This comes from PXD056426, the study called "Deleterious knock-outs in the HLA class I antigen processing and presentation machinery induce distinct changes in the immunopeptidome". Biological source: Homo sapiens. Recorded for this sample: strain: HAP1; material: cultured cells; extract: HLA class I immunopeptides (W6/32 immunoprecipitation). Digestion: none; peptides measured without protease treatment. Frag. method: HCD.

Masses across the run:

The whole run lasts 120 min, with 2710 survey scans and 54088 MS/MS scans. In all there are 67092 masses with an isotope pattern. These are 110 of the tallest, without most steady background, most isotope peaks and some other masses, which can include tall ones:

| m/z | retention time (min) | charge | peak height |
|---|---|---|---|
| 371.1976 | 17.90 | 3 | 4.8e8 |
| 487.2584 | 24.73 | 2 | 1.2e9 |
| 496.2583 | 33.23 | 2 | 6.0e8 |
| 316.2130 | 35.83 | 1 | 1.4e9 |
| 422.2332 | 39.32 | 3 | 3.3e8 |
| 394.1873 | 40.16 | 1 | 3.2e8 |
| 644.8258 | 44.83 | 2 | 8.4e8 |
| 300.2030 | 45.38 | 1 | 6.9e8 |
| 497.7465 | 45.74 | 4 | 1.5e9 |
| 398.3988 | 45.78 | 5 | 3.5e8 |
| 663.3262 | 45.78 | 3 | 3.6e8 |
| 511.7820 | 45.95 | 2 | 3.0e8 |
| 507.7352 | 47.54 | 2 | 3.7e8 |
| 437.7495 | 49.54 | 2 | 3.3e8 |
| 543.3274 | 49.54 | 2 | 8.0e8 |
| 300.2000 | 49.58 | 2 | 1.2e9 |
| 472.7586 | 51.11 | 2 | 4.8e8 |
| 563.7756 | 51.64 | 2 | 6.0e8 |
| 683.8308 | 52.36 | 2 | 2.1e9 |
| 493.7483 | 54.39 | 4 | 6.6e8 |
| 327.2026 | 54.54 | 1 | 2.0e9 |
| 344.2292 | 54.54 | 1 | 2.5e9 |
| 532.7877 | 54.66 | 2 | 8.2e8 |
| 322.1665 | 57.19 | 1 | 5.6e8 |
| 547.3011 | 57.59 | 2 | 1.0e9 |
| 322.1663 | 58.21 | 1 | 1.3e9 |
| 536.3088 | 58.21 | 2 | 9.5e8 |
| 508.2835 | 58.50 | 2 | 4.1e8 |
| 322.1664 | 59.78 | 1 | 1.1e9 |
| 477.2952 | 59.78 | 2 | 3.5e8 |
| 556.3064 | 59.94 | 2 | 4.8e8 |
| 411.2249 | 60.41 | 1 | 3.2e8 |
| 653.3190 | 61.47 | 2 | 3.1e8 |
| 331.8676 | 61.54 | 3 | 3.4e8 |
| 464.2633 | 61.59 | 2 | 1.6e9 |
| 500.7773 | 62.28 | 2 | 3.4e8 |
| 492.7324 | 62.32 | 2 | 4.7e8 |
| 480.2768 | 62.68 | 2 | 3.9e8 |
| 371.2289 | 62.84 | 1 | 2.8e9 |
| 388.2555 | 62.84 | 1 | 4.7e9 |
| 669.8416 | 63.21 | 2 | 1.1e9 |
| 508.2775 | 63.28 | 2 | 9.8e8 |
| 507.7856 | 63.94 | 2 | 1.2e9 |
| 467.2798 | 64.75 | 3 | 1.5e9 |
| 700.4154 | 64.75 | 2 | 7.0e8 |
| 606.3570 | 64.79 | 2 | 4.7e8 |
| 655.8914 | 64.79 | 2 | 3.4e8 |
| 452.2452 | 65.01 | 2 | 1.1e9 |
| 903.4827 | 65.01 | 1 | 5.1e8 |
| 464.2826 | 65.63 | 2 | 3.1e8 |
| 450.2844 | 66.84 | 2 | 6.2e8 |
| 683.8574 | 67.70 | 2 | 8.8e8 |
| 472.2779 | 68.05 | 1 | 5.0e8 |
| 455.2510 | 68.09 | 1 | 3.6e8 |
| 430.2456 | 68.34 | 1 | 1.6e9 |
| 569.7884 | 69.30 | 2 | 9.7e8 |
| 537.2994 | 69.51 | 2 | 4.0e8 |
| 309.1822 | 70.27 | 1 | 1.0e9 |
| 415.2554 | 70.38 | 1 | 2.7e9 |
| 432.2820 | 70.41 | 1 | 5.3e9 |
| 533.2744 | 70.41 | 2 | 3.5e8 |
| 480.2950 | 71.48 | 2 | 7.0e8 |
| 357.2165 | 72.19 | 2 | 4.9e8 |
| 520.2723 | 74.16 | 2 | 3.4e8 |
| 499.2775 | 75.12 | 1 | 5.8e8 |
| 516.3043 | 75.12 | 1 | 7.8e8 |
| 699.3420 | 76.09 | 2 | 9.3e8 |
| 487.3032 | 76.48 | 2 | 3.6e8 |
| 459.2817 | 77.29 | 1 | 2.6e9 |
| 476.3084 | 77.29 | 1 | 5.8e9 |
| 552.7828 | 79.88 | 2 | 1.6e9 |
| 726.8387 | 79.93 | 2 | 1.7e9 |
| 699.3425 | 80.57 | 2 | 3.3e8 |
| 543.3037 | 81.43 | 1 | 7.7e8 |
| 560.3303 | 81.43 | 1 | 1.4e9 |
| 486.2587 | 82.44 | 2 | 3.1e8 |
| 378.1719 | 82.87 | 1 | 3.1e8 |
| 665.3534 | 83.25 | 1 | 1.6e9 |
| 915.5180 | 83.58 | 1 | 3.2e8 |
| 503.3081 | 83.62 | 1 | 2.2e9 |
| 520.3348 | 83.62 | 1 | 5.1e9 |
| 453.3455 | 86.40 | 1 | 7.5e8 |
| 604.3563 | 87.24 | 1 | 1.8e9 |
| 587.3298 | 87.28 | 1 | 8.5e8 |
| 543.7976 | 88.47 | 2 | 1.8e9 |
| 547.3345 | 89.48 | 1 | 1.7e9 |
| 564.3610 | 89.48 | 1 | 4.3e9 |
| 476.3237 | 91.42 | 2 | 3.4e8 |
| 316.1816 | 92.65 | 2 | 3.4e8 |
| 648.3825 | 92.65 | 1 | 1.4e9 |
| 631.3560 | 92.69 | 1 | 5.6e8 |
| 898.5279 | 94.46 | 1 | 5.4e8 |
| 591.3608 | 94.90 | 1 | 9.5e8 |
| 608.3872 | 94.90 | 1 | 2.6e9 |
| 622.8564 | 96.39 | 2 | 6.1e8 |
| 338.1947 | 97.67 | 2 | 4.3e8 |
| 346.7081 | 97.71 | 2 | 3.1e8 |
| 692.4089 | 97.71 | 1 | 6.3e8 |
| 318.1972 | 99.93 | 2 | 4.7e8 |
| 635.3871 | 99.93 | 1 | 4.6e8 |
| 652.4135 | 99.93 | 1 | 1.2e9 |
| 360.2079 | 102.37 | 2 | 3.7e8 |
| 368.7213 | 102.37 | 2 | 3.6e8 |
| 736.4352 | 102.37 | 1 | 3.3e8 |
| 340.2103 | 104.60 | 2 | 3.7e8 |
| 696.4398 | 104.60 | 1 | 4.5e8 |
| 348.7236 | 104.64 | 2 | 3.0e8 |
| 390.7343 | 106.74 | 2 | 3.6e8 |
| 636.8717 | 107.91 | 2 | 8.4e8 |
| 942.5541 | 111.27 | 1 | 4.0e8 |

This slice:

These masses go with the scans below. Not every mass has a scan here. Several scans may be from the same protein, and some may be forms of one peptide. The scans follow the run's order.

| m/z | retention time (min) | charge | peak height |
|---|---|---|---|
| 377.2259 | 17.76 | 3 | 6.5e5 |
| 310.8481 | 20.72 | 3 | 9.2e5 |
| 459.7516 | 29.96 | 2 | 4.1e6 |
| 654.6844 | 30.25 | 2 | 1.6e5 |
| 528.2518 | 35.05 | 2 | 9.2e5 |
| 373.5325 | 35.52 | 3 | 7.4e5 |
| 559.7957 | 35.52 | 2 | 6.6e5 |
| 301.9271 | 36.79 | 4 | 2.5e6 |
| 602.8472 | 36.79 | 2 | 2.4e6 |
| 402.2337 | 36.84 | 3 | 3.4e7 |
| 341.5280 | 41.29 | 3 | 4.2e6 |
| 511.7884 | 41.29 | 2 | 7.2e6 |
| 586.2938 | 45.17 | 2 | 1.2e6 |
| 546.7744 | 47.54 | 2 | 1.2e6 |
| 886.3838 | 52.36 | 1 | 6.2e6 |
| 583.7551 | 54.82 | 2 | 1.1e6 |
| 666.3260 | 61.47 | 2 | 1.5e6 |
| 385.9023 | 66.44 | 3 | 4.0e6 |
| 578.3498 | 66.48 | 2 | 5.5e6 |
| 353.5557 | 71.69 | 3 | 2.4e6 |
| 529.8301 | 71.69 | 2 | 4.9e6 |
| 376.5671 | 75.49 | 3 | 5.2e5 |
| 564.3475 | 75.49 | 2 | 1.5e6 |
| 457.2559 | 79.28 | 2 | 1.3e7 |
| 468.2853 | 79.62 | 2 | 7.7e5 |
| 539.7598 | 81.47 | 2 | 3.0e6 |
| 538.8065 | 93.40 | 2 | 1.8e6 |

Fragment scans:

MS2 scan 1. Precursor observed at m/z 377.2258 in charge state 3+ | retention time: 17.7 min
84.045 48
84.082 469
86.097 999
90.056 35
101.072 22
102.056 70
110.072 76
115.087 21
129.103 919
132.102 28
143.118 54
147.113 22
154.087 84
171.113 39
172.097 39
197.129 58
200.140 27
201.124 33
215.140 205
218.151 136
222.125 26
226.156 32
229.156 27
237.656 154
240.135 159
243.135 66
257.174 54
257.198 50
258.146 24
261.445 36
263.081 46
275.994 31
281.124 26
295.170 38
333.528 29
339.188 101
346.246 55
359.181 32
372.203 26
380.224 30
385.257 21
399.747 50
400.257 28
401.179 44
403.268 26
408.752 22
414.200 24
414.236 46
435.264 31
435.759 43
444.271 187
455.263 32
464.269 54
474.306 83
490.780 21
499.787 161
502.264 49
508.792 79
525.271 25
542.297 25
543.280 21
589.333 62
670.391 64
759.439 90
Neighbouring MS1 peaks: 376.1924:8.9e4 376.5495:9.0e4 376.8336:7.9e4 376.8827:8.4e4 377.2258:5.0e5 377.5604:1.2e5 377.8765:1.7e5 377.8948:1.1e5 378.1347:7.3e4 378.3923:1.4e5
Interpreted peaks:
| m/z | ion |
|---|---|
| 90.056 | y1 +A |
| 218.151 | y2 +K |
| 346.246 | y3 +K |
| 474.306 | y5 +GA |
| 237.656 | y5^2 |
| 589.333 | y6 +D |
| 295.170 | y6^2 |
| 759.439 | y8 +GL |
| 380.224 | y8^2 |
| 444.271 | y9^2 +K |
| 508.792 | y10^2 +E |
| 243.135 | b2 +LE |
| 200.140 | y2-H2O |
| 201.124 | y2-NH3 |
| 400.257 | y4-NH3 |
| 435.264 | y9-H2O^2 |
| 435.759 | y9-NH3^2 |
| 499.787 | y10-H2O^2 |
| 215.140 | a2 |
| 143.118 | internal GL-CO |
| 171.113 | internal GL |
| 240.135 | internal EK-H2O |
| 257.198 | internal KK |
| 258.146 | internal EK |
| 385.257 | internal GAKK |
| 414.236 | internal KGLD |
| 84.045 | immonium E-H2O |
| 84.082 | immonium K-NH3 |
| 86.097 | immonium L/I |
| 102.056 | immonium E |
Candidate: LEKGLDGAKKA (99%)
Source protein: Dermcidin (DCD, P81605), a common contaminant

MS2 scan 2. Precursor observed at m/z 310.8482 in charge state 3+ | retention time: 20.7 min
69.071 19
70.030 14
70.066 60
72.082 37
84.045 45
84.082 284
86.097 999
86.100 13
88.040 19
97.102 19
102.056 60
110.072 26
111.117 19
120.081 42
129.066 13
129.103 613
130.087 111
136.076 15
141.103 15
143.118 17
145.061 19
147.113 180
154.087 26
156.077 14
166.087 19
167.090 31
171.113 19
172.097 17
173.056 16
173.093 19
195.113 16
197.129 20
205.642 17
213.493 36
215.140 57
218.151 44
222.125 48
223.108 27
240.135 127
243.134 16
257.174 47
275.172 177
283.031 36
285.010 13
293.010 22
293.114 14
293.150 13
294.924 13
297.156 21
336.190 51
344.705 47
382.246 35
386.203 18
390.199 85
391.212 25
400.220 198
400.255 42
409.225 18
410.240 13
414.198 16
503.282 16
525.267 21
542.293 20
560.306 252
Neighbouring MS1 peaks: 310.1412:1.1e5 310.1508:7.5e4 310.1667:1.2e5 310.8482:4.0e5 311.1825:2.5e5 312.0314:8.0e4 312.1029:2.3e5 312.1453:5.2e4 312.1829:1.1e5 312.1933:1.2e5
Relative to scan 1, this peptide measures about 199.13 Da lighter. The peaks in common include scan 1's b2. Moved by the same mass, divided by the ion's charge: scan 1's y3 to 147.113 (y1 here), y5 to 275.172 (y3 here), y6 to 390.199 (y4 here), y8 to 560.306 (y6 here), y9^2 to 344.705 (y7^2 here).
Interpreted peaks:
| m/z | ion |
|---|---|
| 147.113 | y1 +K |
| 218.151 | y2 +A |
| 275.172 | y3 +G |
| 390.199 | y4 +D |
| 503.282 | y5 +L |
| 560.306 | y6 +G |
| 344.705 | y7^2 +K |
| 409.225 | y8^2 +E |
| 243.134 | b2 +LE |
| 129.103 | y1-H2O |
| 130.087 | y1-NH3 |
| 542.293 | y6-H2O |
| 336.190 | y7-NH3^2 |
| 400.220 | y8-H2O^2 |
| 410.240 | b4-H2O |
| 215.140 | a2 |
| 129.066 | internal GA |
| 143.118 | internal GL-CO |
| 145.061 | internal DG-CO |
| 171.113 | internal GL |
| 173.056 | internal DG |
| 84.045 | immonium E-H2O |
| 84.082 | immonium K-NH3 |
| 86.097 | immonium L/I |
| 88.040 | immonium D |
| 102.056 | immonium E |
Candidate: LEKGLDGAK (99%)
Source protein: Dermcidin (DCD, P81605), a common contaminant

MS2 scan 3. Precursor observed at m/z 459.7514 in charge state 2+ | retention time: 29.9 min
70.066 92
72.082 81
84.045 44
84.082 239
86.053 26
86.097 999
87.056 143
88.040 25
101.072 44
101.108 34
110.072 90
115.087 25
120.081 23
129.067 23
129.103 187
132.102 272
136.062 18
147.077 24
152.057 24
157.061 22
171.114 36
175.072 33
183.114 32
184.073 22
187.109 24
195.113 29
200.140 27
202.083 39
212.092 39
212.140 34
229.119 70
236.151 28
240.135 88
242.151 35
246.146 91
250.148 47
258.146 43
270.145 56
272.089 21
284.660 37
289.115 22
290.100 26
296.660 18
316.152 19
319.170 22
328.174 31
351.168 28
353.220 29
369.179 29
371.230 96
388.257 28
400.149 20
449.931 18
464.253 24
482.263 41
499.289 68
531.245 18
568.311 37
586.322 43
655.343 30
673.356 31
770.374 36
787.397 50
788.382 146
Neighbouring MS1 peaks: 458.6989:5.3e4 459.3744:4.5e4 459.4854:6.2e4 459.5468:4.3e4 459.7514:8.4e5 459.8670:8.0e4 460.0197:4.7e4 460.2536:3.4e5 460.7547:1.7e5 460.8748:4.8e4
Interpreted peaks:
| m/z | ion |
|---|---|
| 132.102 | y1 +L |
| 246.146 | y2 +N |
| 258.146 | b2 +KE |
| 371.230 | b3 +I |
| 499.289 | b4 +Q |
| 250.148 | b4^2 |
| 586.322 | b5 +S |
| 673.356 | b6 +S |
| 787.397 | b7 +N |
| 229.119 | y2-NH3 |
| 316.152 | y3-NH3 |
| 531.245 | y5-NH3 |
| 240.135 | b2-H2O |
| 353.220 | b3-H2O |
| 482.263 | b4-NH3 |
| 568.311 | b5-H2O |
| 284.660 | b5-H2O^2 |
| 655.343 | b6-H2O |
| 328.174 | b6-H2O^2 |
| 770.374 | b7-NH3 |
| 101.108 | a1 |
| 147.077 | internal SS-CO |
| 157.061 | internal SS-H2O |
| 175.072 | internal SS |
| 184.073 | internal SN-H2O |
| 202.083 | internal SN |
| 242.151 | internal IQ |
| 289.115 | internal SSN |
| 84.045 | immonium E-H2O |
| 84.082 | immonium K-NH3 |
| 86.097 | immonium L/I |
| 87.056 | immonium N |
| 101.072 | immonium Q |
Candidate: KEIQSSNL (99%)
Source protein: Huntingtin-interacting protein K (HYPK, Q9NX55)

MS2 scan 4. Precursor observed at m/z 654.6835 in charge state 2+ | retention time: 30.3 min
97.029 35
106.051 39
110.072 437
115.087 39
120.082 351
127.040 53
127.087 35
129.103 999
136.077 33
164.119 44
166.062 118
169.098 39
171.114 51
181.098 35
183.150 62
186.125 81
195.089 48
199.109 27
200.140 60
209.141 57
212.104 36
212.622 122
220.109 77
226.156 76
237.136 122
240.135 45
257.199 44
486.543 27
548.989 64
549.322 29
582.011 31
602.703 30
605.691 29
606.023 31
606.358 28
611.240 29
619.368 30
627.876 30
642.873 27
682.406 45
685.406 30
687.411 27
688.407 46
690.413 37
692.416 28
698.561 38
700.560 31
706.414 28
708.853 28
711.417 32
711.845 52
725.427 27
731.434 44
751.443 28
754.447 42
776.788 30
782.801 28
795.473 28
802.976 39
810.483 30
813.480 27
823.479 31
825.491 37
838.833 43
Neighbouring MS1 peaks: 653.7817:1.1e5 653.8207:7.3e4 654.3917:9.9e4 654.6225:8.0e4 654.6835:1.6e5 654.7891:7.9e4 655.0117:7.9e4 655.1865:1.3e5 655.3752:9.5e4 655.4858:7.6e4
Interpreted peaks: no assignments
Candidate: no confident match

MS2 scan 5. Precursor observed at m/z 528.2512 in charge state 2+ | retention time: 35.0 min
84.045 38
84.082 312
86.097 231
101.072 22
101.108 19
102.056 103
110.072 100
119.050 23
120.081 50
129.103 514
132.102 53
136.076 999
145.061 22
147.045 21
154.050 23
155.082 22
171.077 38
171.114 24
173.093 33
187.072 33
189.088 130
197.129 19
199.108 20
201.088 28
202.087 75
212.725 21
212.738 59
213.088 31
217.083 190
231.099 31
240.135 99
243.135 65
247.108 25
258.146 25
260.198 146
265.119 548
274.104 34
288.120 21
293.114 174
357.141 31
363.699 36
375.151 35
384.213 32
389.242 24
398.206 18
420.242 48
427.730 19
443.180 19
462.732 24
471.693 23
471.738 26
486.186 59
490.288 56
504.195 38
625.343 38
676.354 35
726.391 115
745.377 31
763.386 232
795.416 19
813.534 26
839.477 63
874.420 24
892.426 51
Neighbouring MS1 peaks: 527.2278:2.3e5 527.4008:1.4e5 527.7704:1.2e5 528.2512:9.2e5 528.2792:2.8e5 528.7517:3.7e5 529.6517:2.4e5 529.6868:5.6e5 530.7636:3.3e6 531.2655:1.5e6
Interpreted peaks:
| m/z | ion |
|---|---|
| 132.102 | y1 +L |
| 260.198 | y2 +K |
| 389.242 | y3 +E |
| 490.288 | y4 +T |
| 676.354 | y6 +GE |
| 763.386 | y7 +S |
| 892.426 | y8 +E |
| 293.114 | b2 +YE |
| 745.377 | y7-H2O |
| 874.420 | y8-H2O |
| 265.119 | a2 |
| 145.061 | internal SG |
| 187.072 | internal GE |
| 213.088 | internal ET-H2O |
| 231.099 | internal ET |
| 240.135 | internal EK-H2O |
| 258.146 | internal EK |
| 274.104 | internal ESG |
| 288.120 | internal GET |
| 375.151 | internal SGET |
| 84.045 | immonium E-H2O |
| 84.082 | immonium K-NH3 |
| 86.097 | immonium L/I |
| 101.108 | immonium K |
| 102.056 | immonium E |
| 136.076 | immonium Y |
Candidate: YESGETEKL (99%)
Source protein: Regulator of microtubule dynamics protein 1 (RMDN1, Q96DB5)
Further peaks fit a co-eluting peptide: SELTARHEL (2+, m/z 528.28): b2 217.083, y3 398.206, y5 625.343, y6 726.391, b7 795.416, y7 839.477

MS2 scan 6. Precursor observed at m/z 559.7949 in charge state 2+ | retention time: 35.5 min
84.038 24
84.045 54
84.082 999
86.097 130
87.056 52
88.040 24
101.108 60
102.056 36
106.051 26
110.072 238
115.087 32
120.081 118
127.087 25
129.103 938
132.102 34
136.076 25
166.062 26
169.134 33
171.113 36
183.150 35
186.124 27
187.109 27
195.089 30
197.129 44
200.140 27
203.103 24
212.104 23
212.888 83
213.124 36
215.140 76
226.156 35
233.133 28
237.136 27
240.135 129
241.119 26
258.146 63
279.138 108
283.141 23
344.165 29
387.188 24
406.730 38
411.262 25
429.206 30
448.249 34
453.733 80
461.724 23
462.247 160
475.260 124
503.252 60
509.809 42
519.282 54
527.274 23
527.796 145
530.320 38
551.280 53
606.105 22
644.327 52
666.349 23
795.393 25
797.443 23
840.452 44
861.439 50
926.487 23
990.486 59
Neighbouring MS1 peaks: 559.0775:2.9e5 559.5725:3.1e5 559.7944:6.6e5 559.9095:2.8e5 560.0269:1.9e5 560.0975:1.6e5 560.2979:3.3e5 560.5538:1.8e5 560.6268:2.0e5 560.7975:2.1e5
Interpreted peaks:
| m/z | ion |
|---|---|
| 132.102 | y1 +L |
| 279.138 | y2 +M[Oxidation] |
| 475.260 | y4 +PV |
| 861.439 | y7 +EEK |
| 990.486 | y8 +E |
| 258.146 | b2 +KE |
| 387.188 | b3 +E |
| 644.327 | b5 +EK |
| 840.452 | b7 +PV |
| 215.140 | y2-CH4SO |
| 411.262 | y4-CH4SO |
| 797.443 | y7-CH4SO |
| 926.487 | y8-CH4SO |
| 240.135 | b2-H2O |
| 241.119 | b2-NH3 |
| 101.108 | a1 |
| 527.796 | precursor-CH4SO^2 |
| 551.280 | precursor-NH3^2 |
| 84.045 | immonium E-H2O |
| 84.082 | immonium K-NH3 |
| 86.097 | immonium L/I |
| 102.056 | immonium E |
Candidate: KEEEKPVM[Oxidation]L (99%)
Source protein: Inositol 1,4,5-trisphosphate-gated calcium channel ITPR1 (ITPR1, Q14643)

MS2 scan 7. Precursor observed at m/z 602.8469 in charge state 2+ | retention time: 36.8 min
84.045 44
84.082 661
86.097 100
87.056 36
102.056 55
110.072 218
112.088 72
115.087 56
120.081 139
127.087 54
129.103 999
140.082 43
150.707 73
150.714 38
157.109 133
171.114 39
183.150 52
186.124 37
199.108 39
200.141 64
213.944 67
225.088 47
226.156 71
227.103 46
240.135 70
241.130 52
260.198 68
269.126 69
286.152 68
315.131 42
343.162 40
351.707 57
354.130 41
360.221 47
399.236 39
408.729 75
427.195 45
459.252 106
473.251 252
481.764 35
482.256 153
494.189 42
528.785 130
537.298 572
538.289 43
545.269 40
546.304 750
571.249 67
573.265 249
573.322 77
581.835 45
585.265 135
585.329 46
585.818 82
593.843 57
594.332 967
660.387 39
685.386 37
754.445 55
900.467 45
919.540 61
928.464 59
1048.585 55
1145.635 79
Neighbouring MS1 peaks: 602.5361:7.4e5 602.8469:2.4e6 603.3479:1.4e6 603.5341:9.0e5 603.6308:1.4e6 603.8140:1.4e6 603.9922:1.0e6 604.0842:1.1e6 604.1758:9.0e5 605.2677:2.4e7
Interpreted peaks:
| m/z | ion |
|---|---|
| 260.198 | y2 +KL |
| 919.540 | y7 |
| 1048.585 | y8 +E |
| 286.152 | b2 +RE |
| 399.236 | b3 +I |
| 546.304 | b4 +F |
| 351.707 | b5^2 +R |
| 408.729 | b6^2 +N |
| 473.251 | b7^2 +E |
| 537.298 | b8^2 +K |
| 269.126 | b2-NH3 |
| 685.386 | b5-NH3 |
| 928.464 | b7-NH3 |
| 528.785 | b8-NH3^2 |
| 593.843 | precursor-H2O^2 |
| 594.332 | precursor-NH3^2 |
| 84.045 | immonium E-H2O |
| 84.082 | immonium K-NH3 |
| 86.097 | immonium L/I |
| 87.056 | immonium N |
| 102.056 | immonium E |
| 112.088 | immonium R-NH3 |
| 120.081 | immonium F |
Candidate: REIFRNEKL (99%)
Source protein: DNA-directed RNA polymerases I and III subunit RPAC1 (POLR1C, O15160)

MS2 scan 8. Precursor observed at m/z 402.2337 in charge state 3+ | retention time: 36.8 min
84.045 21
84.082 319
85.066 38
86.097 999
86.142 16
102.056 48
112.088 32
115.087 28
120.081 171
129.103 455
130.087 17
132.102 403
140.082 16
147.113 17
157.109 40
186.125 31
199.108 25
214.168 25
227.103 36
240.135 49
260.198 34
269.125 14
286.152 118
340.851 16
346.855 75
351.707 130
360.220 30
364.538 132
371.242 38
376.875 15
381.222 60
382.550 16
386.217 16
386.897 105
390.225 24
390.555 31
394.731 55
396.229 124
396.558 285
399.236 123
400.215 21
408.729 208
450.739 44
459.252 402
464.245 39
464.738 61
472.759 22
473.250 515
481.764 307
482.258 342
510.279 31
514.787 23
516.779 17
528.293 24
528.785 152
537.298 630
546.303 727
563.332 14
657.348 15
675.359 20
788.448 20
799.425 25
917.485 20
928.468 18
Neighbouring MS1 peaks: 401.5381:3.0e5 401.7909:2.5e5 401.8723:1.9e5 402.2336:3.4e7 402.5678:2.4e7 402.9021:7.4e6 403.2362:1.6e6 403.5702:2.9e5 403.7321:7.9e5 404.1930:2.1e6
Same neutral mass as scan 7, in a different charge state and at about the same time. Recurring here: scan 7's b2, b3, b4, b5^2, b6^2, b7^2, b8^2 and y2.
Interpreted peaks:
| m/z | ion |
|---|---|
| 132.102 | y1 +L |
| 260.198 | y2 +K |
| 286.152 | b2 +RE |
| 399.236 | b3 +I |
| 546.303 | b4 +F |
| 351.707 | b5^2 +R |
| 408.729 | b6^2 +N |
| 473.250 | b7^2 +E |
| 537.298 | b8^2 +K |
| 788.448 | y6-H2O |
| 269.125 | b2-NH3 |
| 381.222 | b3-H2O |
| 528.293 | b4-H2O |
| 799.425 | b6-NH3 |
| 400.215 | b6-NH3^2 |
| 928.468 | b7-NH3 |
| 464.245 | b7-H2O^2 |
| 464.738 | b7-NH3^2 |
| 528.785 | b8-NH3^2 |
| 371.242 | a3 |
| 396.229 | precursor-H2O^3 |
| 396.558 | precursor-NH3^3 |
| 84.045 | immonium E-H2O |
| 84.082 | immonium K-NH3 |
| 86.097 | immonium L/I |
| 102.056 | immonium E |
| 112.088 | immonium R-NH3 |
| 120.081 | immonium F |
Candidate: REIFRNEKL (99%)
Source protein: DNA-directed RNA polymerases I and III subunit RPAC1 (POLR1C, O15160)

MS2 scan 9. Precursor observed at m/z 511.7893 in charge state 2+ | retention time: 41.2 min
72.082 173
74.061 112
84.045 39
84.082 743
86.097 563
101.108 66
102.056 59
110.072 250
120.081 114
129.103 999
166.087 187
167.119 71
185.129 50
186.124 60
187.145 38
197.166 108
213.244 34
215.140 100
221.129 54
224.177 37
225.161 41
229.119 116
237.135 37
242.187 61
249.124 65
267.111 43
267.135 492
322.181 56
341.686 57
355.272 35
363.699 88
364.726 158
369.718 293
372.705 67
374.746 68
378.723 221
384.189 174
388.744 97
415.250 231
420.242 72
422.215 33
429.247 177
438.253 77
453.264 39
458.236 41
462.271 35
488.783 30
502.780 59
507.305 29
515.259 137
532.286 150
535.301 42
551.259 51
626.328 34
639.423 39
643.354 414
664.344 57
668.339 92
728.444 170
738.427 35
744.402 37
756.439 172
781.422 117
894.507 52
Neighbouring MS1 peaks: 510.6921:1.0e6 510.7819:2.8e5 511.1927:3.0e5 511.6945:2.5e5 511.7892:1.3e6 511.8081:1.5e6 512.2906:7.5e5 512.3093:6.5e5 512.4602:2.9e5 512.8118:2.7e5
Interpreted peaks:
| m/z | ion |
|---|---|
| 166.087 | y1 +F |
| 267.135 | y2 +T |
| 458.236 | b4 |
| 515.259 | b5 +G |
| 643.354 | b6 +K |
| 322.181 | b6^2 |
| 756.439 | b7 +I |
| 378.723 | b7^2 |
| 429.247 | b8^2 +T |
| 249.124 | y2-H2O |
| 626.328 | b6-NH3 |
| 738.427 | b7-H2O |
| 369.718 | b7-H2O^2 |
| 420.242 | b8-H2O^2 |
| 728.444 | a7 |
| 502.780 | precursor-H2O^2 |
| 74.061 | immonium T |
| 84.045 | immonium E-H2O |
| 84.082 | immonium K-NH3 |
| 86.097 | immonium L/I |
| 101.108 | immonium K |
| 102.056 | immonium E |
| 120.081 | immonium F |
Candidate: REATGKITF (95%)
Source protein: Centrin-3 (CETN3, O15182)
Further peaks fit a co-eluting peptide: KLIGQVHEV (2+, m/z 511.81): b2 242.187, b3 355.272, y3 384.189, b6 639.423, y6 668.339, y7 781.422, y8 894.507

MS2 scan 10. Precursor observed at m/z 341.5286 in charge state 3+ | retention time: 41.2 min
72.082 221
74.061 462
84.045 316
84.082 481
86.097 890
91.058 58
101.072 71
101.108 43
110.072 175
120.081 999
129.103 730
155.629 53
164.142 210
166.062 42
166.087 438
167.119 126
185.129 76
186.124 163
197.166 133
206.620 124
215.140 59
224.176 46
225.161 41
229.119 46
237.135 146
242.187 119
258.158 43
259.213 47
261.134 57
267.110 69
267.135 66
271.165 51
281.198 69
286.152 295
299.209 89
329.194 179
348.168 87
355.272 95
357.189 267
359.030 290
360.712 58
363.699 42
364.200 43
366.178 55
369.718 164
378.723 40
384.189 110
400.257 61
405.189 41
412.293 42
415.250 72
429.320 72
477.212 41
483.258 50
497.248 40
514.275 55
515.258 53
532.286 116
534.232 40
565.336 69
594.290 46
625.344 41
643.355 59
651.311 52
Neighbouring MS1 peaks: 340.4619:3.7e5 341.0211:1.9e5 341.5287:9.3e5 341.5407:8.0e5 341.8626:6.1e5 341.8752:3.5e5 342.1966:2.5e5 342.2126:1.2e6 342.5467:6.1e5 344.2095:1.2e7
The same neutral mass as scan 9, at another charge and at about the same time. The peaks in common include scan 9's b5, b6, b7^2, y1 and y2.
Interpreted peaks:
| m/z | ion |
|---|---|
| 166.087 | y1 +F |
| 267.135 | y2 +T |
| 565.336 | y5 +GKI |
| 286.152 | b2 +RE |
| 357.189 | b3 +A |
| 515.258 | b5 +TG |
| 643.355 | b6 +K |
| 378.723 | b7^2 +I |
| 497.248 | b5-H2O |
| 625.344 | b6-H2O |
| 369.718 | b7-H2O^2 |
| 258.158 | a2 |
| 329.194 | a3 |
| 299.209 | internal GKI |
| 400.257 | internal TGKI |
| 74.061 | immonium T |
| 84.045 | immonium E-H2O |
| 84.082 | immonium K-NH3 |
| 86.097 | immonium L/I |
| 101.108 | immonium K |
| 120.081 | immonium F |
Candidate: REATGKITF (99%)
Source protein: Centrin-3 (CETN3, O15182)

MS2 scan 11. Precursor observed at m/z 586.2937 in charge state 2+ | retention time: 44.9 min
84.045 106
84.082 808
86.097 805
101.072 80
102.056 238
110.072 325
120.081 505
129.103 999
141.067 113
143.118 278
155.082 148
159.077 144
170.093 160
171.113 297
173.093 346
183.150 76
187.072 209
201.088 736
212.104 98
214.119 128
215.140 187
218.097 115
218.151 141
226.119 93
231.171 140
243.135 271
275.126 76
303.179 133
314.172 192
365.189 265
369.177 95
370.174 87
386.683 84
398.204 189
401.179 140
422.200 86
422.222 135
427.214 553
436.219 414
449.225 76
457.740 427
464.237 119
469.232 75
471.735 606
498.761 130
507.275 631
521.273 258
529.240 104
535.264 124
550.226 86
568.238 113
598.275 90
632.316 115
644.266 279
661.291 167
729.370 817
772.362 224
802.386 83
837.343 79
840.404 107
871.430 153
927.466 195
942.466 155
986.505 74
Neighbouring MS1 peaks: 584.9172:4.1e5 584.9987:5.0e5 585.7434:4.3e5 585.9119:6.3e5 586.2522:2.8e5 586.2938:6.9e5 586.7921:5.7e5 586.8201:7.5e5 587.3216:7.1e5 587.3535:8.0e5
Interpreted peaks:
| m/z | ion |
|---|---|
| 398.204 | y3 +HEL |
| 535.264 | y4 +H |
| 632.316 | y5 +P |
| 729.370 | y6 +P |
| 365.189 | y6^2 |
| 201.088 | b2 +AE |
| 314.172 | b3 +I |
| 243.135 | y2-H2O |
| 840.404 | y7-H2O |
| 173.093 | a2 |
| 469.232 | internal EIEP |
| 598.275 | internal PPHHE |
| 84.045 | immonium E-H2O |
| 86.097 | immonium L/I |
| 102.056 | immonium E |
| 110.072 | immonium H |
Candidate: AEIEPPHHEL (99%)
Source protein: STE20-like serine/threonine-protein kinase (SLK, Q9H2G2)

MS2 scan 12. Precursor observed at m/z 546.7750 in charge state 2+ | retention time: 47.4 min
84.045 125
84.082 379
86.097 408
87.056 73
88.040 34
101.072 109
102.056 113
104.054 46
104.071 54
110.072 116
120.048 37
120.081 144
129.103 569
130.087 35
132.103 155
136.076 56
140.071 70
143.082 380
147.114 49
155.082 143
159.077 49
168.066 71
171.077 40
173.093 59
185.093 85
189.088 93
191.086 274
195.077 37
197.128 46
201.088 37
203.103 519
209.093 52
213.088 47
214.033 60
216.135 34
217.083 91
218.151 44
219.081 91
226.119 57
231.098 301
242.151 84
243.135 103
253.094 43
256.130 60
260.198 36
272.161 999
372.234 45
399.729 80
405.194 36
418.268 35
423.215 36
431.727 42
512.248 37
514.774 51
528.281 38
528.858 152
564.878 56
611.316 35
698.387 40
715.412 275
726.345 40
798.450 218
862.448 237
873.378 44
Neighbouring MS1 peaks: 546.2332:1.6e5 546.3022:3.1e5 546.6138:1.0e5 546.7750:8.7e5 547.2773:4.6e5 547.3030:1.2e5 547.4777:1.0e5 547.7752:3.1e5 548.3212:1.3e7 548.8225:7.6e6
Interpreted peaks:
| m/z | ion |
|---|---|
| 132.103 | y1 +L |
| 715.412 | y6 |
| 862.448 | y7 +M[Oxidation] |
| 431.727 | y7^2 |
| 231.098 | b2 +TE |
| 242.151 | y2-H2O |
| 243.135 | y2-NH3 |
| 528.281 | y4-NH3 |
| 698.387 | y6-NH3 |
| 798.450 | y7-CH4SO |
| 399.729 | y7-CH4SO^2 |
| 423.215 | y7-NH3^2 |
| 213.088 | b2-H2O |
| 203.103 | a2 |
| 514.774 | precursor-CH4SO^2 |
| 84.045 | immonium E-H2O |
| 86.097 | immonium L/I |
| 101.072 | immonium Q |
| 102.056 | immonium E |
| 104.054 | immonium M |
Candidate: TEM[Oxidation]GLREQL (90%)
Source protein: Protein FAM199X (FAM199X, Q6PEV8)
Further peaks fit a co-eluting peptide: SMM[Oxidation]DVDHQI (2+, m/z 546.23): b2 219.081, y4 512.248, y5 611.316, y6 726.345, y7 873.378

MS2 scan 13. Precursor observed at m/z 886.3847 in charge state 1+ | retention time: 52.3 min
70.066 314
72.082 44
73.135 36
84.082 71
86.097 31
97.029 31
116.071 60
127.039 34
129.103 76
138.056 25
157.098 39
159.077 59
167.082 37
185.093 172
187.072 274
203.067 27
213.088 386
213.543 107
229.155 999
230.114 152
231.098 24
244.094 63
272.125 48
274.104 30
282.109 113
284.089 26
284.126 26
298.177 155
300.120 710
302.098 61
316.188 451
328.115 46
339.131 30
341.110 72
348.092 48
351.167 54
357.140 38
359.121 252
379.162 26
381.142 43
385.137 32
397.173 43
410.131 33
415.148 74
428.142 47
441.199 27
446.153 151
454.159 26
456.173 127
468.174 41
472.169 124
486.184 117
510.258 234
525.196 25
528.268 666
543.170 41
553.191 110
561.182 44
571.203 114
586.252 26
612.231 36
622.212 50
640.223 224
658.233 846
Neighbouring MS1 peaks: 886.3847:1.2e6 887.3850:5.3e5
Interpreted peaks:
| m/z | ion |
|---|---|
| 229.155 | y2 +PL |
| 316.188 | y3 +S |
| 528.268 | y5 +PD |
| 187.072 | b2 +GE |
| 244.094 | b3 +G |
| 359.121 | b4 +D |
| 456.173 | b5 +P |
| 571.203 | b6 +D |
| 658.233 | b7 +S |
| 298.177 | y3-H2O |
| 510.258 | y5-H2O |
| 341.110 | b4-H2O |
| 553.191 | b6-H2O |
| 640.223 | b7-H2O |
| 159.077 | a2 |
| 157.098 | internal SP-CO |
| 167.082 | internal SP-H2O |
| 185.093 | internal SP |
| 203.067 | internal DS |
| 213.088 | internal DP |
| 282.109 | internal PDS-H2O |
| 284.089 | internal EGD-H2O |
| 300.120 | internal PDS |
| 302.098 | internal EGD |
| 328.115 | internal DPD |
| 385.137 | internal GDPD |
| 397.173 | internal PDSP |
| 415.148 | internal DPDS |
| 70.066 | immonium P |
| 86.097 | immonium L/I |
Candidate: GEGDPDSPL (99%)
Source protein: Pleckstrin homology domain-containing family H member 1 (PLEKHH1, Q9ULM0)

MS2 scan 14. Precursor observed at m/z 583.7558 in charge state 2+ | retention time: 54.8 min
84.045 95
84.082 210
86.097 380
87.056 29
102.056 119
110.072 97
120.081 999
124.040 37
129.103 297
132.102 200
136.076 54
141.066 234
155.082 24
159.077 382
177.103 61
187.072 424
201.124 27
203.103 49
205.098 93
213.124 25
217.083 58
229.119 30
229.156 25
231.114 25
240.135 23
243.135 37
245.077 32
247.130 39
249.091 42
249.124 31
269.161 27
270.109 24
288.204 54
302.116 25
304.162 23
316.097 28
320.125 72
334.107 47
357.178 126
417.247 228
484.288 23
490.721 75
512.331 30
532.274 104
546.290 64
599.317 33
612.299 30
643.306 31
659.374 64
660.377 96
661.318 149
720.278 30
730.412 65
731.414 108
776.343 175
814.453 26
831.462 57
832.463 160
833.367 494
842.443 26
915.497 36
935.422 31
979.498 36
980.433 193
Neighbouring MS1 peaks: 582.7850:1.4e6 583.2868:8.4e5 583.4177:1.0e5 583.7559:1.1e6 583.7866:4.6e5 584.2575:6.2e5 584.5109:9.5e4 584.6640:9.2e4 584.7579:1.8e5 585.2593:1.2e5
Interpreted peaks:
| m/z | ion |
|---|---|
| 132.102 | y1 +L |
| 288.204 | y2 +R |
| 417.247 | y3 +E |
| 532.274 | y4 +D |
| 661.318 | y5 +E |
| 776.343 | y6 +D |
| 833.367 | y7 +G |
| 980.433 | y8 +F |
| 490.721 | y8^2 |
| 187.072 | b2 +GE |
| 643.306 | y5-H2O |
| 159.077 | a2 |
| 177.103 | internal FG-CO |
| 205.098 | internal FG |
| 217.083 | internal DE-CO |
| 245.077 | internal DE |
| 320.125 | internal FGD |
| 84.045 | immonium E-H2O |
| 86.097 | immonium L/I |
| 102.056 | immonium E |
| 120.081 | immonium F |
Candidate: GEFGDEDERL (99%)
Source protein: LIM domain-binding protein 2 (LDB2, O43679) (or a close relative)
Further peaks fit a co-eluting peptide: GEM[Oxidation]TALREEL (2+, m/z 582.78): b3 334.107, y4 546.290, y5 659.374, y6 730.412, y7 831.462

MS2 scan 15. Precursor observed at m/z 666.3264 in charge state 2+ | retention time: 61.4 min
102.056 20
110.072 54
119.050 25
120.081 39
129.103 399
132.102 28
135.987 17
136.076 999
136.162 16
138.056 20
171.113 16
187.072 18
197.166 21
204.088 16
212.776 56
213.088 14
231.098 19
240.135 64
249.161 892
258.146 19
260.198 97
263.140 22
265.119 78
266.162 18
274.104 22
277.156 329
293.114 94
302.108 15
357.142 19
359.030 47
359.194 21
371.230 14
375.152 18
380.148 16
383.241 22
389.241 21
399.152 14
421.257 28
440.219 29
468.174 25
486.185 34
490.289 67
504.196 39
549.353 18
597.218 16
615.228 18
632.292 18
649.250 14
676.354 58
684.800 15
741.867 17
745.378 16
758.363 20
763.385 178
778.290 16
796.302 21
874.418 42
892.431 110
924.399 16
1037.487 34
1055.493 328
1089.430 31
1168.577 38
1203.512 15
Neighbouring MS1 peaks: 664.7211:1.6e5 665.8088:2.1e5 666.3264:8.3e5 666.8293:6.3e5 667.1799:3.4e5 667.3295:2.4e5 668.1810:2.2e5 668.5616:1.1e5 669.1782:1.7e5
Compared with scan 5, the neutral mass is about 276.15 Da heavier. Shared peaks include that scan's y1, y2, y3, y4, y6, y7 and y8.
Interpreted peaks:
| m/z | ion |
|---|---|
| 132.102 | y1 +L |
| 260.198 | y2 +K |
| 389.241 | y3 +E |
| 490.289 | y4 +T |
| 676.354 | y6 +GE |
| 763.385 | y7 +S |
| 892.431 | y8 +E |
| 1055.493 | y9 +Y |
| 1168.577 | y10 +L |
| 277.156 | b2 +YL |
| 440.219 | b3 +Y |
| 371.230 | y3-H2O |
| 745.378 | y7-H2O |
| 874.418 | y8-H2O |
| 1037.487 | y9-H2O |
| 249.161 | a2 |
| 187.072 | internal GE |
| 213.088 | internal ET-H2O |
| 231.098 | internal ET |
| 240.135 | internal EK-H2O |
| 258.146 | internal EK |
| 265.119 | internal YE-CO |
| 274.104 | internal ESG |
| 293.114 | internal YE |
| 359.194 | internal TEK |
| 375.152 | internal SGET |
| 380.148 | internal YES |
| 102.056 | immonium E |
| 136.076 | immonium Y |
Candidate: YLYESGETEKL (99%)
Source protein: Regulator of microtubule dynamics protein 1 (RMDN1, Q96DB5)

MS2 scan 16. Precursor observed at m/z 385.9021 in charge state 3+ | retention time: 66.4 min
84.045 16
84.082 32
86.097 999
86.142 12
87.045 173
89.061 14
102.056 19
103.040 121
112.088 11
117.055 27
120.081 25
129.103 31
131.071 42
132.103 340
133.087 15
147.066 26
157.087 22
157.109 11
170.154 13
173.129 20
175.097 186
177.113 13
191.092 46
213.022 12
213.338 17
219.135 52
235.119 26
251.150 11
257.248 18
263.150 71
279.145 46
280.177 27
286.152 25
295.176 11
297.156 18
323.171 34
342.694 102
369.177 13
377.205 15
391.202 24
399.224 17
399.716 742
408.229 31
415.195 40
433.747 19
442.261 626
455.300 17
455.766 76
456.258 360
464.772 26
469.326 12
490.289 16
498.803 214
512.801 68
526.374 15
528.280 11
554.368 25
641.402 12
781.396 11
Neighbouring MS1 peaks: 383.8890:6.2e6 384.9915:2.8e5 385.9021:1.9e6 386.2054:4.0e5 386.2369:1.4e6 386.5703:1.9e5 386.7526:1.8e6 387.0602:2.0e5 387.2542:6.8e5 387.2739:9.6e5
Interpreted peaks:
| m/z | ion |
|---|---|
| 132.103 | y1 +L |
| 286.152 | b2 +RE |
| 415.195 | b3 +E |
| 528.280 | b4 +I |
| 342.694 | b5^2 +R |
| 399.716 | b6^2 +N |
| 456.258 | b7^2 +I |
| 512.801 | b8^2 +I |
| 781.396 | b6-NH3 |
| 391.202 | b6-NH3^2 |
| 84.045 | immonium E-H2O |
| 86.097 | immonium L/I |
| 102.056 | immonium E |
| 112.088 | immonium R-NH3 |
Candidate: REEIRNIIL (99%)
Source protein: Sentrin-specific protease 6 (SENP6, Q9GZR1)

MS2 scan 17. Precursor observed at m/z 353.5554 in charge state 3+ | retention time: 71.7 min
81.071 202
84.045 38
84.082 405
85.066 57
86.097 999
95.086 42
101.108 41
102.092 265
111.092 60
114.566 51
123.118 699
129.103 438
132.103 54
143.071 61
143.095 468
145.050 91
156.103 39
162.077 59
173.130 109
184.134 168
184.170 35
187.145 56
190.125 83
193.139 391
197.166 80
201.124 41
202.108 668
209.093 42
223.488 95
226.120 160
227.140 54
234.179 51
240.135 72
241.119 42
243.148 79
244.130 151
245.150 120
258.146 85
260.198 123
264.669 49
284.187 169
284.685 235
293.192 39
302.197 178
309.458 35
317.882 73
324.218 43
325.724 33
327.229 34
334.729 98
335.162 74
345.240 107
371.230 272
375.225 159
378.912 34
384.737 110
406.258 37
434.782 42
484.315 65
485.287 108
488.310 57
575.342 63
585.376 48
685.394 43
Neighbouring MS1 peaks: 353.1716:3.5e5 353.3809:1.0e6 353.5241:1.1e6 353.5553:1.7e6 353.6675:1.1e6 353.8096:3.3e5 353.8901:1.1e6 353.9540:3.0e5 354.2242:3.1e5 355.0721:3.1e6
Interpreted peaks:
| m/z | ion |
|---|---|
| 132.103 | y1 +L |
| 260.198 | y2 +K |
| 375.225 | y3 +D |
| 488.310 | y4 +L |
| 575.342 | y5 +S |
| 258.146 | b2 +KE |
| 371.230 | b3 +I |
| 484.315 | b4 +L |
| 240.135 | b2-H2O |
| 241.119 | b2-NH3 |
| 101.108 | a1 |
| 84.045 | immonium E-H2O |
| 84.082 | immonium K-NH3 |
| 86.097 | immonium L/I |
Candidate: KEILSLDKL (99%)
Source protein: Cyclin-G2 (CCNG2, Q16589)

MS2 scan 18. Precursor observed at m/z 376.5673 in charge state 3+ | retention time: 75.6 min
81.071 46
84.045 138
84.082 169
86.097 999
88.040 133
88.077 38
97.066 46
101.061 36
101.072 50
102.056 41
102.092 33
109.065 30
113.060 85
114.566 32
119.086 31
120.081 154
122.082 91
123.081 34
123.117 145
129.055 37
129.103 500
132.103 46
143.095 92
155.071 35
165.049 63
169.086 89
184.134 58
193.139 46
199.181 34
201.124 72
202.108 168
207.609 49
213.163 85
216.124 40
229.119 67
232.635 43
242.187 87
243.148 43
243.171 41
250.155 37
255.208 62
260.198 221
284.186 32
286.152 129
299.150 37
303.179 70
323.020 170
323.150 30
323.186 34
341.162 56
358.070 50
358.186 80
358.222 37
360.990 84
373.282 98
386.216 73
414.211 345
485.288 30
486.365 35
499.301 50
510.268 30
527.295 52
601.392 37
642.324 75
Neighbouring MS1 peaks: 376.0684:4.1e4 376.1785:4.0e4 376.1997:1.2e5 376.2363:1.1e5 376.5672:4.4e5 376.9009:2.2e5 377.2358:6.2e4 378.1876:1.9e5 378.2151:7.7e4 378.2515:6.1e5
Interpreted peaks:
| m/z | ion |
|---|---|
| 132.103 | y1 +I |
| 260.198 | y2 +K |
| 373.282 | y3 +I |
| 486.365 | y4 +I |
| 601.392 | y5 +D |
| 286.152 | b2 +RE |
| 414.211 | b3 +Q |
| 207.609 | b3^2 |
| 527.295 | b4 +L |
| 642.324 | b5 +D |
| 242.187 | y2-H2O |
| 243.171 | y2-NH3 |
| 510.268 | b4-NH3 |
| 386.216 | a3 |
| 499.301 | a4 |
| 84.045 | immonium E-H2O |
| 84.082 | immonium K-NH3 |
| 86.097 | immonium L/I |
| 88.040 | immonium D |
| 101.072 | immonium Q |
| 102.056 | immonium E |
Candidate: REQLDIIKI (99%)
Source protein: Protein FAM199X (FAM199X, Q6PEV8)

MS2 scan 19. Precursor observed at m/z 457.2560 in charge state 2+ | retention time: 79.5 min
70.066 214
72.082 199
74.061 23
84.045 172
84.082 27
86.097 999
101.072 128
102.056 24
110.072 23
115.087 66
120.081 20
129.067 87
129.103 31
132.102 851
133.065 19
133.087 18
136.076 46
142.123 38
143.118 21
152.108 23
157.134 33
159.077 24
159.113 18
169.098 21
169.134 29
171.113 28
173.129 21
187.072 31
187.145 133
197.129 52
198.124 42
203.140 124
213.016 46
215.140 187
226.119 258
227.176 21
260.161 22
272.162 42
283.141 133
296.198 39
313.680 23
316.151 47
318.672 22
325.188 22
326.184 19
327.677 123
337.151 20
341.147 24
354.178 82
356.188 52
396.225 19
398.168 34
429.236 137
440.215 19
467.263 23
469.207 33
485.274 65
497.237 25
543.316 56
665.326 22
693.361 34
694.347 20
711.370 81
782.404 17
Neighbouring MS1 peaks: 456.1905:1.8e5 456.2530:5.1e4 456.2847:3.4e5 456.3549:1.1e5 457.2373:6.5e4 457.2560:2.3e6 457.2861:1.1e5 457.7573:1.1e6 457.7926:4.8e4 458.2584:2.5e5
Interpreted peaks:
| m/z | ion |
|---|---|
| 132.102 | y1 +L |
| 203.140 | y2 +A |
| 260.161 | y3 +G |
| 485.274 | y5 +PQ |
| 215.140 | b2 +LT |
| 429.236 | b4 +VD |
| 711.370 | b7 +PQG |
| 782.404 | b8 +A |
| 197.129 | b2-H2O |
| 296.198 | b3-H2O |
| 693.361 | b7-H2O |
| 694.347 | b7-NH3 |
| 187.145 | a2 |
| 129.067 | internal GA |
| 198.124 | internal PQ-CO |
| 226.119 | internal PQ |
| 283.141 | internal PQG |
| 316.151 | internal TVD |
| 341.147 | internal DPQ |
| 354.178 | internal PQGA |
| 398.168 | internal DPQG |
| 440.215 | internal VDPQ |
| 70.066 | immonium P |
| 72.082 | immonium V |
| 74.061 | immonium T |
| 84.045 | immonium Q-NH3 |
| 86.097 | immonium L/I |
| 101.072 | immonium Q |
Candidate: LTVDPQGAL (98%)
Source protein: Importin-9 (IPO9, Q96P70)

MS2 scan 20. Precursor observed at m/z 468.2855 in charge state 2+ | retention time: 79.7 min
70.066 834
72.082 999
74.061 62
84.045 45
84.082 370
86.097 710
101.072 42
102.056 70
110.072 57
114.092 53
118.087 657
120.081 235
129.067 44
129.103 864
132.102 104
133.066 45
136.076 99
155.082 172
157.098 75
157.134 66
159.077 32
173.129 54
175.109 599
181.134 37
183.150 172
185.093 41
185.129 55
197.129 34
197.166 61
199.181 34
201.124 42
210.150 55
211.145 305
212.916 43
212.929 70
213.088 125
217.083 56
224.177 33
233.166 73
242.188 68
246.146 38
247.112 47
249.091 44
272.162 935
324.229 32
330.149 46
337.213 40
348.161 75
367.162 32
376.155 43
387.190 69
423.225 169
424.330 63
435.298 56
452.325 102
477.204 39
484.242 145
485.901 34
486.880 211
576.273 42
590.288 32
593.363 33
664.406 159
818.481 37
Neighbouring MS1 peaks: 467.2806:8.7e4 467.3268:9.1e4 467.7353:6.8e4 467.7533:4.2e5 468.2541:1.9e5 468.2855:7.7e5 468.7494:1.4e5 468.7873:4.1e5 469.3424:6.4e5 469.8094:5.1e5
Interpreted peaks:
| m/z | ion |
|---|---|
| 118.087 | y1 +V |
| 175.109 | y2 +G |
| 272.162 | y3 +P |
| 387.190 | y4 +D |
| 484.242 | y5 +P |
| 242.188 | b2 +KL |
| 452.325 | b4 +PI |
| 664.406 | b6 +PD |
| 818.481 | b8 +PG |
| 157.098 | y2-H2O |
| 224.177 | b2-H2O |
| 435.298 | b4-NH3 |
| 424.330 | a4 |
| 155.082 | internal PG |
| 183.150 | internal LP-CO |
| 185.093 | internal PD-CO |
| 211.145 | internal LP |
| 213.088 | internal PD |
| 324.229 | internal LPI |
| 367.162 | internal PDPG |
| 423.225 | internal PIPD |
| 70.066 | immonium P |
| 72.082 | immonium V |
| 84.082 | immonium K-NH3 |
| 86.097 | immonium L/I |
Candidate: KLPIPDPGV (99%)
Source protein: DENN domain-containing protein 1A (DENND1A, Q8TEH3)

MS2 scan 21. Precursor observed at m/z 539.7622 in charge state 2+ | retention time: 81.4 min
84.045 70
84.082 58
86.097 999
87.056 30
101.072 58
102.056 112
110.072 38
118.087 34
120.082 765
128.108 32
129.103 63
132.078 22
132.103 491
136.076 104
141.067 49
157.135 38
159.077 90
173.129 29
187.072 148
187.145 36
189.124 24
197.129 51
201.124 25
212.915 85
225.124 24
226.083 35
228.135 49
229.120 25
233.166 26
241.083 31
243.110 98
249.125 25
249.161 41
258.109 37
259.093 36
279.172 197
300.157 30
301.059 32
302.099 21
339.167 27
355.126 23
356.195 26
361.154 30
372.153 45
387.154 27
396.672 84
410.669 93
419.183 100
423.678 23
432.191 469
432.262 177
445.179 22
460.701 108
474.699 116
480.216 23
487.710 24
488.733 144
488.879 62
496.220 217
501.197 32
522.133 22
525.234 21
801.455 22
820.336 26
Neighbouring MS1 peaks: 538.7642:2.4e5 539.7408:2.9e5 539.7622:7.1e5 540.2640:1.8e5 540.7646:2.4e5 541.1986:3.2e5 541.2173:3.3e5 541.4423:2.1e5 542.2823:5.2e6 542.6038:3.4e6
Interpreted peaks:
| m/z | ion |
|---|---|
| 132.103 | y1 +I |
| 279.172 | y2 +F |
| 187.072 | b2 +GE |
| 300.157 | b3 +I |
| 525.234 | b5-NH3 |
| 159.077 | a2 |
| 228.135 | internal IN |
| 241.083 | internal EE-H2O |
| 243.110 | internal NQ |
| 258.109 | internal QE |
| 259.093 | internal EE |
| 356.195 | internal INQ |
| 372.153 | internal NQE |
| 387.154 | internal QEE |
| 501.197 | internal NQEE |
| 84.045 | immonium E-H2O |
| 86.097 | immonium L/I |
| 87.056 | immonium N |
| 101.072 | immonium Q |
| 102.056 | immonium E |
| 120.082 | immonium F |
Candidate: GEINQEEFI (75%)
Source protein: Centrin-3 (CETN3, O15182), if the peptide is right

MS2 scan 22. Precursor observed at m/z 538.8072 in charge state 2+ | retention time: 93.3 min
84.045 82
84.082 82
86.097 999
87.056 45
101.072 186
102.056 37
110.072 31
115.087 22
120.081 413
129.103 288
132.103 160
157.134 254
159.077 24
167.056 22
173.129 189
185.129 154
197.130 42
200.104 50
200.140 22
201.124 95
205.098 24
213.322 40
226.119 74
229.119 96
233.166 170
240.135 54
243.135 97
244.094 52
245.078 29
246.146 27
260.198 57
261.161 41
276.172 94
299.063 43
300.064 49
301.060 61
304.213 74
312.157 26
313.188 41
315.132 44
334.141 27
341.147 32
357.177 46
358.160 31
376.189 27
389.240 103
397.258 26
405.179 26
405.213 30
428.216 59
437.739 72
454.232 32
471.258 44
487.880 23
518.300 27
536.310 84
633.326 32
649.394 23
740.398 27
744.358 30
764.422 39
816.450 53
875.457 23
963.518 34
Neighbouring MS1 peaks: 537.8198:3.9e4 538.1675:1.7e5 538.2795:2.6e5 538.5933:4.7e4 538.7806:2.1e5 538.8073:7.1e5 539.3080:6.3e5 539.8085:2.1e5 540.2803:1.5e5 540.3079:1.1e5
Interpreted peaks:
| m/z | ion |
|---|---|
| 132.103 | y1 +L |
| 389.240 | y3 +KE |
| 536.310 | y4 +F |
| 649.394 | y5 +I |
| 764.422 | y6 +D |
| 963.518 | y8 +AQ |
| 185.129 | b2 +LA |
| 313.188 | b3 +Q |
| 428.216 | b4 +D |
| 243.135 | y2-H2O |
| 518.300 | y4-H2O |
| 875.457 | y7-NH3 |
| 437.739 | y7-H2O^2 |
| 157.134 | a2 |
| 200.104 | internal AQ |
| 201.124 | internal DI-CO |
| 229.119 | internal DI |
| 233.166 | internal IF-CO |
| 244.094 | internal QD |
| 261.161 | internal IF |
| 276.172 | internal FK |
| 315.132 | internal AQD |
| 357.177 | internal QDI |
| 376.189 | internal DIF |
| 405.213 | internal FKE |
| 84.045 | immonium E-H2O |
| 84.082 | immonium K-NH3 |
| 86.097 | immonium L/I |
| 101.072 | immonium Q |
| 102.056 | immonium E |
| 120.081 | immonium F |
Candidate: LAQDIFKEL (99%)
Source protein: Importin-9 (IPO9, Q96P70)

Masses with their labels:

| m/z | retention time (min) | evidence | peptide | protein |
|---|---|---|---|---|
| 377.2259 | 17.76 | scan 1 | LEKGLDGAKKA | DCD, a contaminant |
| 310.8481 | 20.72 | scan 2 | LEKGLDGAK | DCD, a contaminant |
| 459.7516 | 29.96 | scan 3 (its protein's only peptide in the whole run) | KEIQSSNL | HYPK (rests on one peptide) |
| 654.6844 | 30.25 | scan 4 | unlabelled | - |
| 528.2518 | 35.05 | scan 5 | YESGETEKL | RMDN1 |
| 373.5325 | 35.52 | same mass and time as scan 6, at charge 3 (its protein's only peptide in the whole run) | KEEEKPVM[Oxidation]L | ITPR1 (rests on one peptide) |
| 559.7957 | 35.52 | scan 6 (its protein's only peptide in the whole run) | KEEEKPVM[Oxidation]L | ITPR1 (rests on one peptide) |
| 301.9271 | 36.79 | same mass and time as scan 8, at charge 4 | REIFRNEKL | POLR1C |
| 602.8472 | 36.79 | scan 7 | REIFRNEKL | POLR1C |
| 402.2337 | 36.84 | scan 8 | REIFRNEKL | POLR1C |
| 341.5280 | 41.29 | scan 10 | REATGKITF | CETN3 |
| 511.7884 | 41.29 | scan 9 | REATGKITF | CETN3 |
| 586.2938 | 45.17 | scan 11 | AEIEPPHHEL | SLK |
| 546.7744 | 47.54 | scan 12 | TEM[Oxidation]GLREQL | FAM199X |
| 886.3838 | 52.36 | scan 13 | GEGDPDSPL | PLEKHH1 |
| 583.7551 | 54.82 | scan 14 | GEFGDEDERL | LDB2 (or a close relative) |
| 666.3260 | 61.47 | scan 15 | YLYESGETEKL | RMDN1 |
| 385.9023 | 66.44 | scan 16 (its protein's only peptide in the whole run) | REEIRNIIL | SENP6 (rests on one peptide) |
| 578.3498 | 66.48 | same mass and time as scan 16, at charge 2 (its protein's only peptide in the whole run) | REEIRNIIL | SENP6 (rests on one peptide) |
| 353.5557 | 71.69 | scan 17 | KEILSLDKL | CCNG2 |
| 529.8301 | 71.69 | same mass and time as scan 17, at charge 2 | KEILSLDKL | CCNG2 |
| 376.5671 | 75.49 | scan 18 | REQLDIIKI | FAM199X |
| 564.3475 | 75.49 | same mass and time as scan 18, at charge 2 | REQLDIIKI | FAM199X |
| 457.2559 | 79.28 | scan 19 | LTVDPQGAL | IPO9 |
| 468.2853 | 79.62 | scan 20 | KLPIPDPGV | DENND1A |
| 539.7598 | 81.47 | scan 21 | GEINQEEFI (uncertain) | CETN3, if the peptide is right |
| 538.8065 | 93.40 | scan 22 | LAQDIFKEL | IPO9 |

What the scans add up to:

- Scans 1 and 2: 2 peptides of Dermcidin (DCD, P81605), a common contaminant. These scans cover residues 66-76 of its 110 residues.
- Scans 5 and 15: 2 peptides of Regulator of microtubule dynamics protein 1 (RMDN1, Q96DB5). These scans cover residues 92-102 of its 314 residues.
- Scans 12 and 18: 2 peptides of Protein FAM199X (FAM199X, Q6PEV8). These scans cover residues 202-215 of its 388 residues.
- Scans 19 and 22: 2 peptides of Importin-9 (IPO9, Q96P70). These scans cover residues 63-71 and 625-633 of its 1041 residues.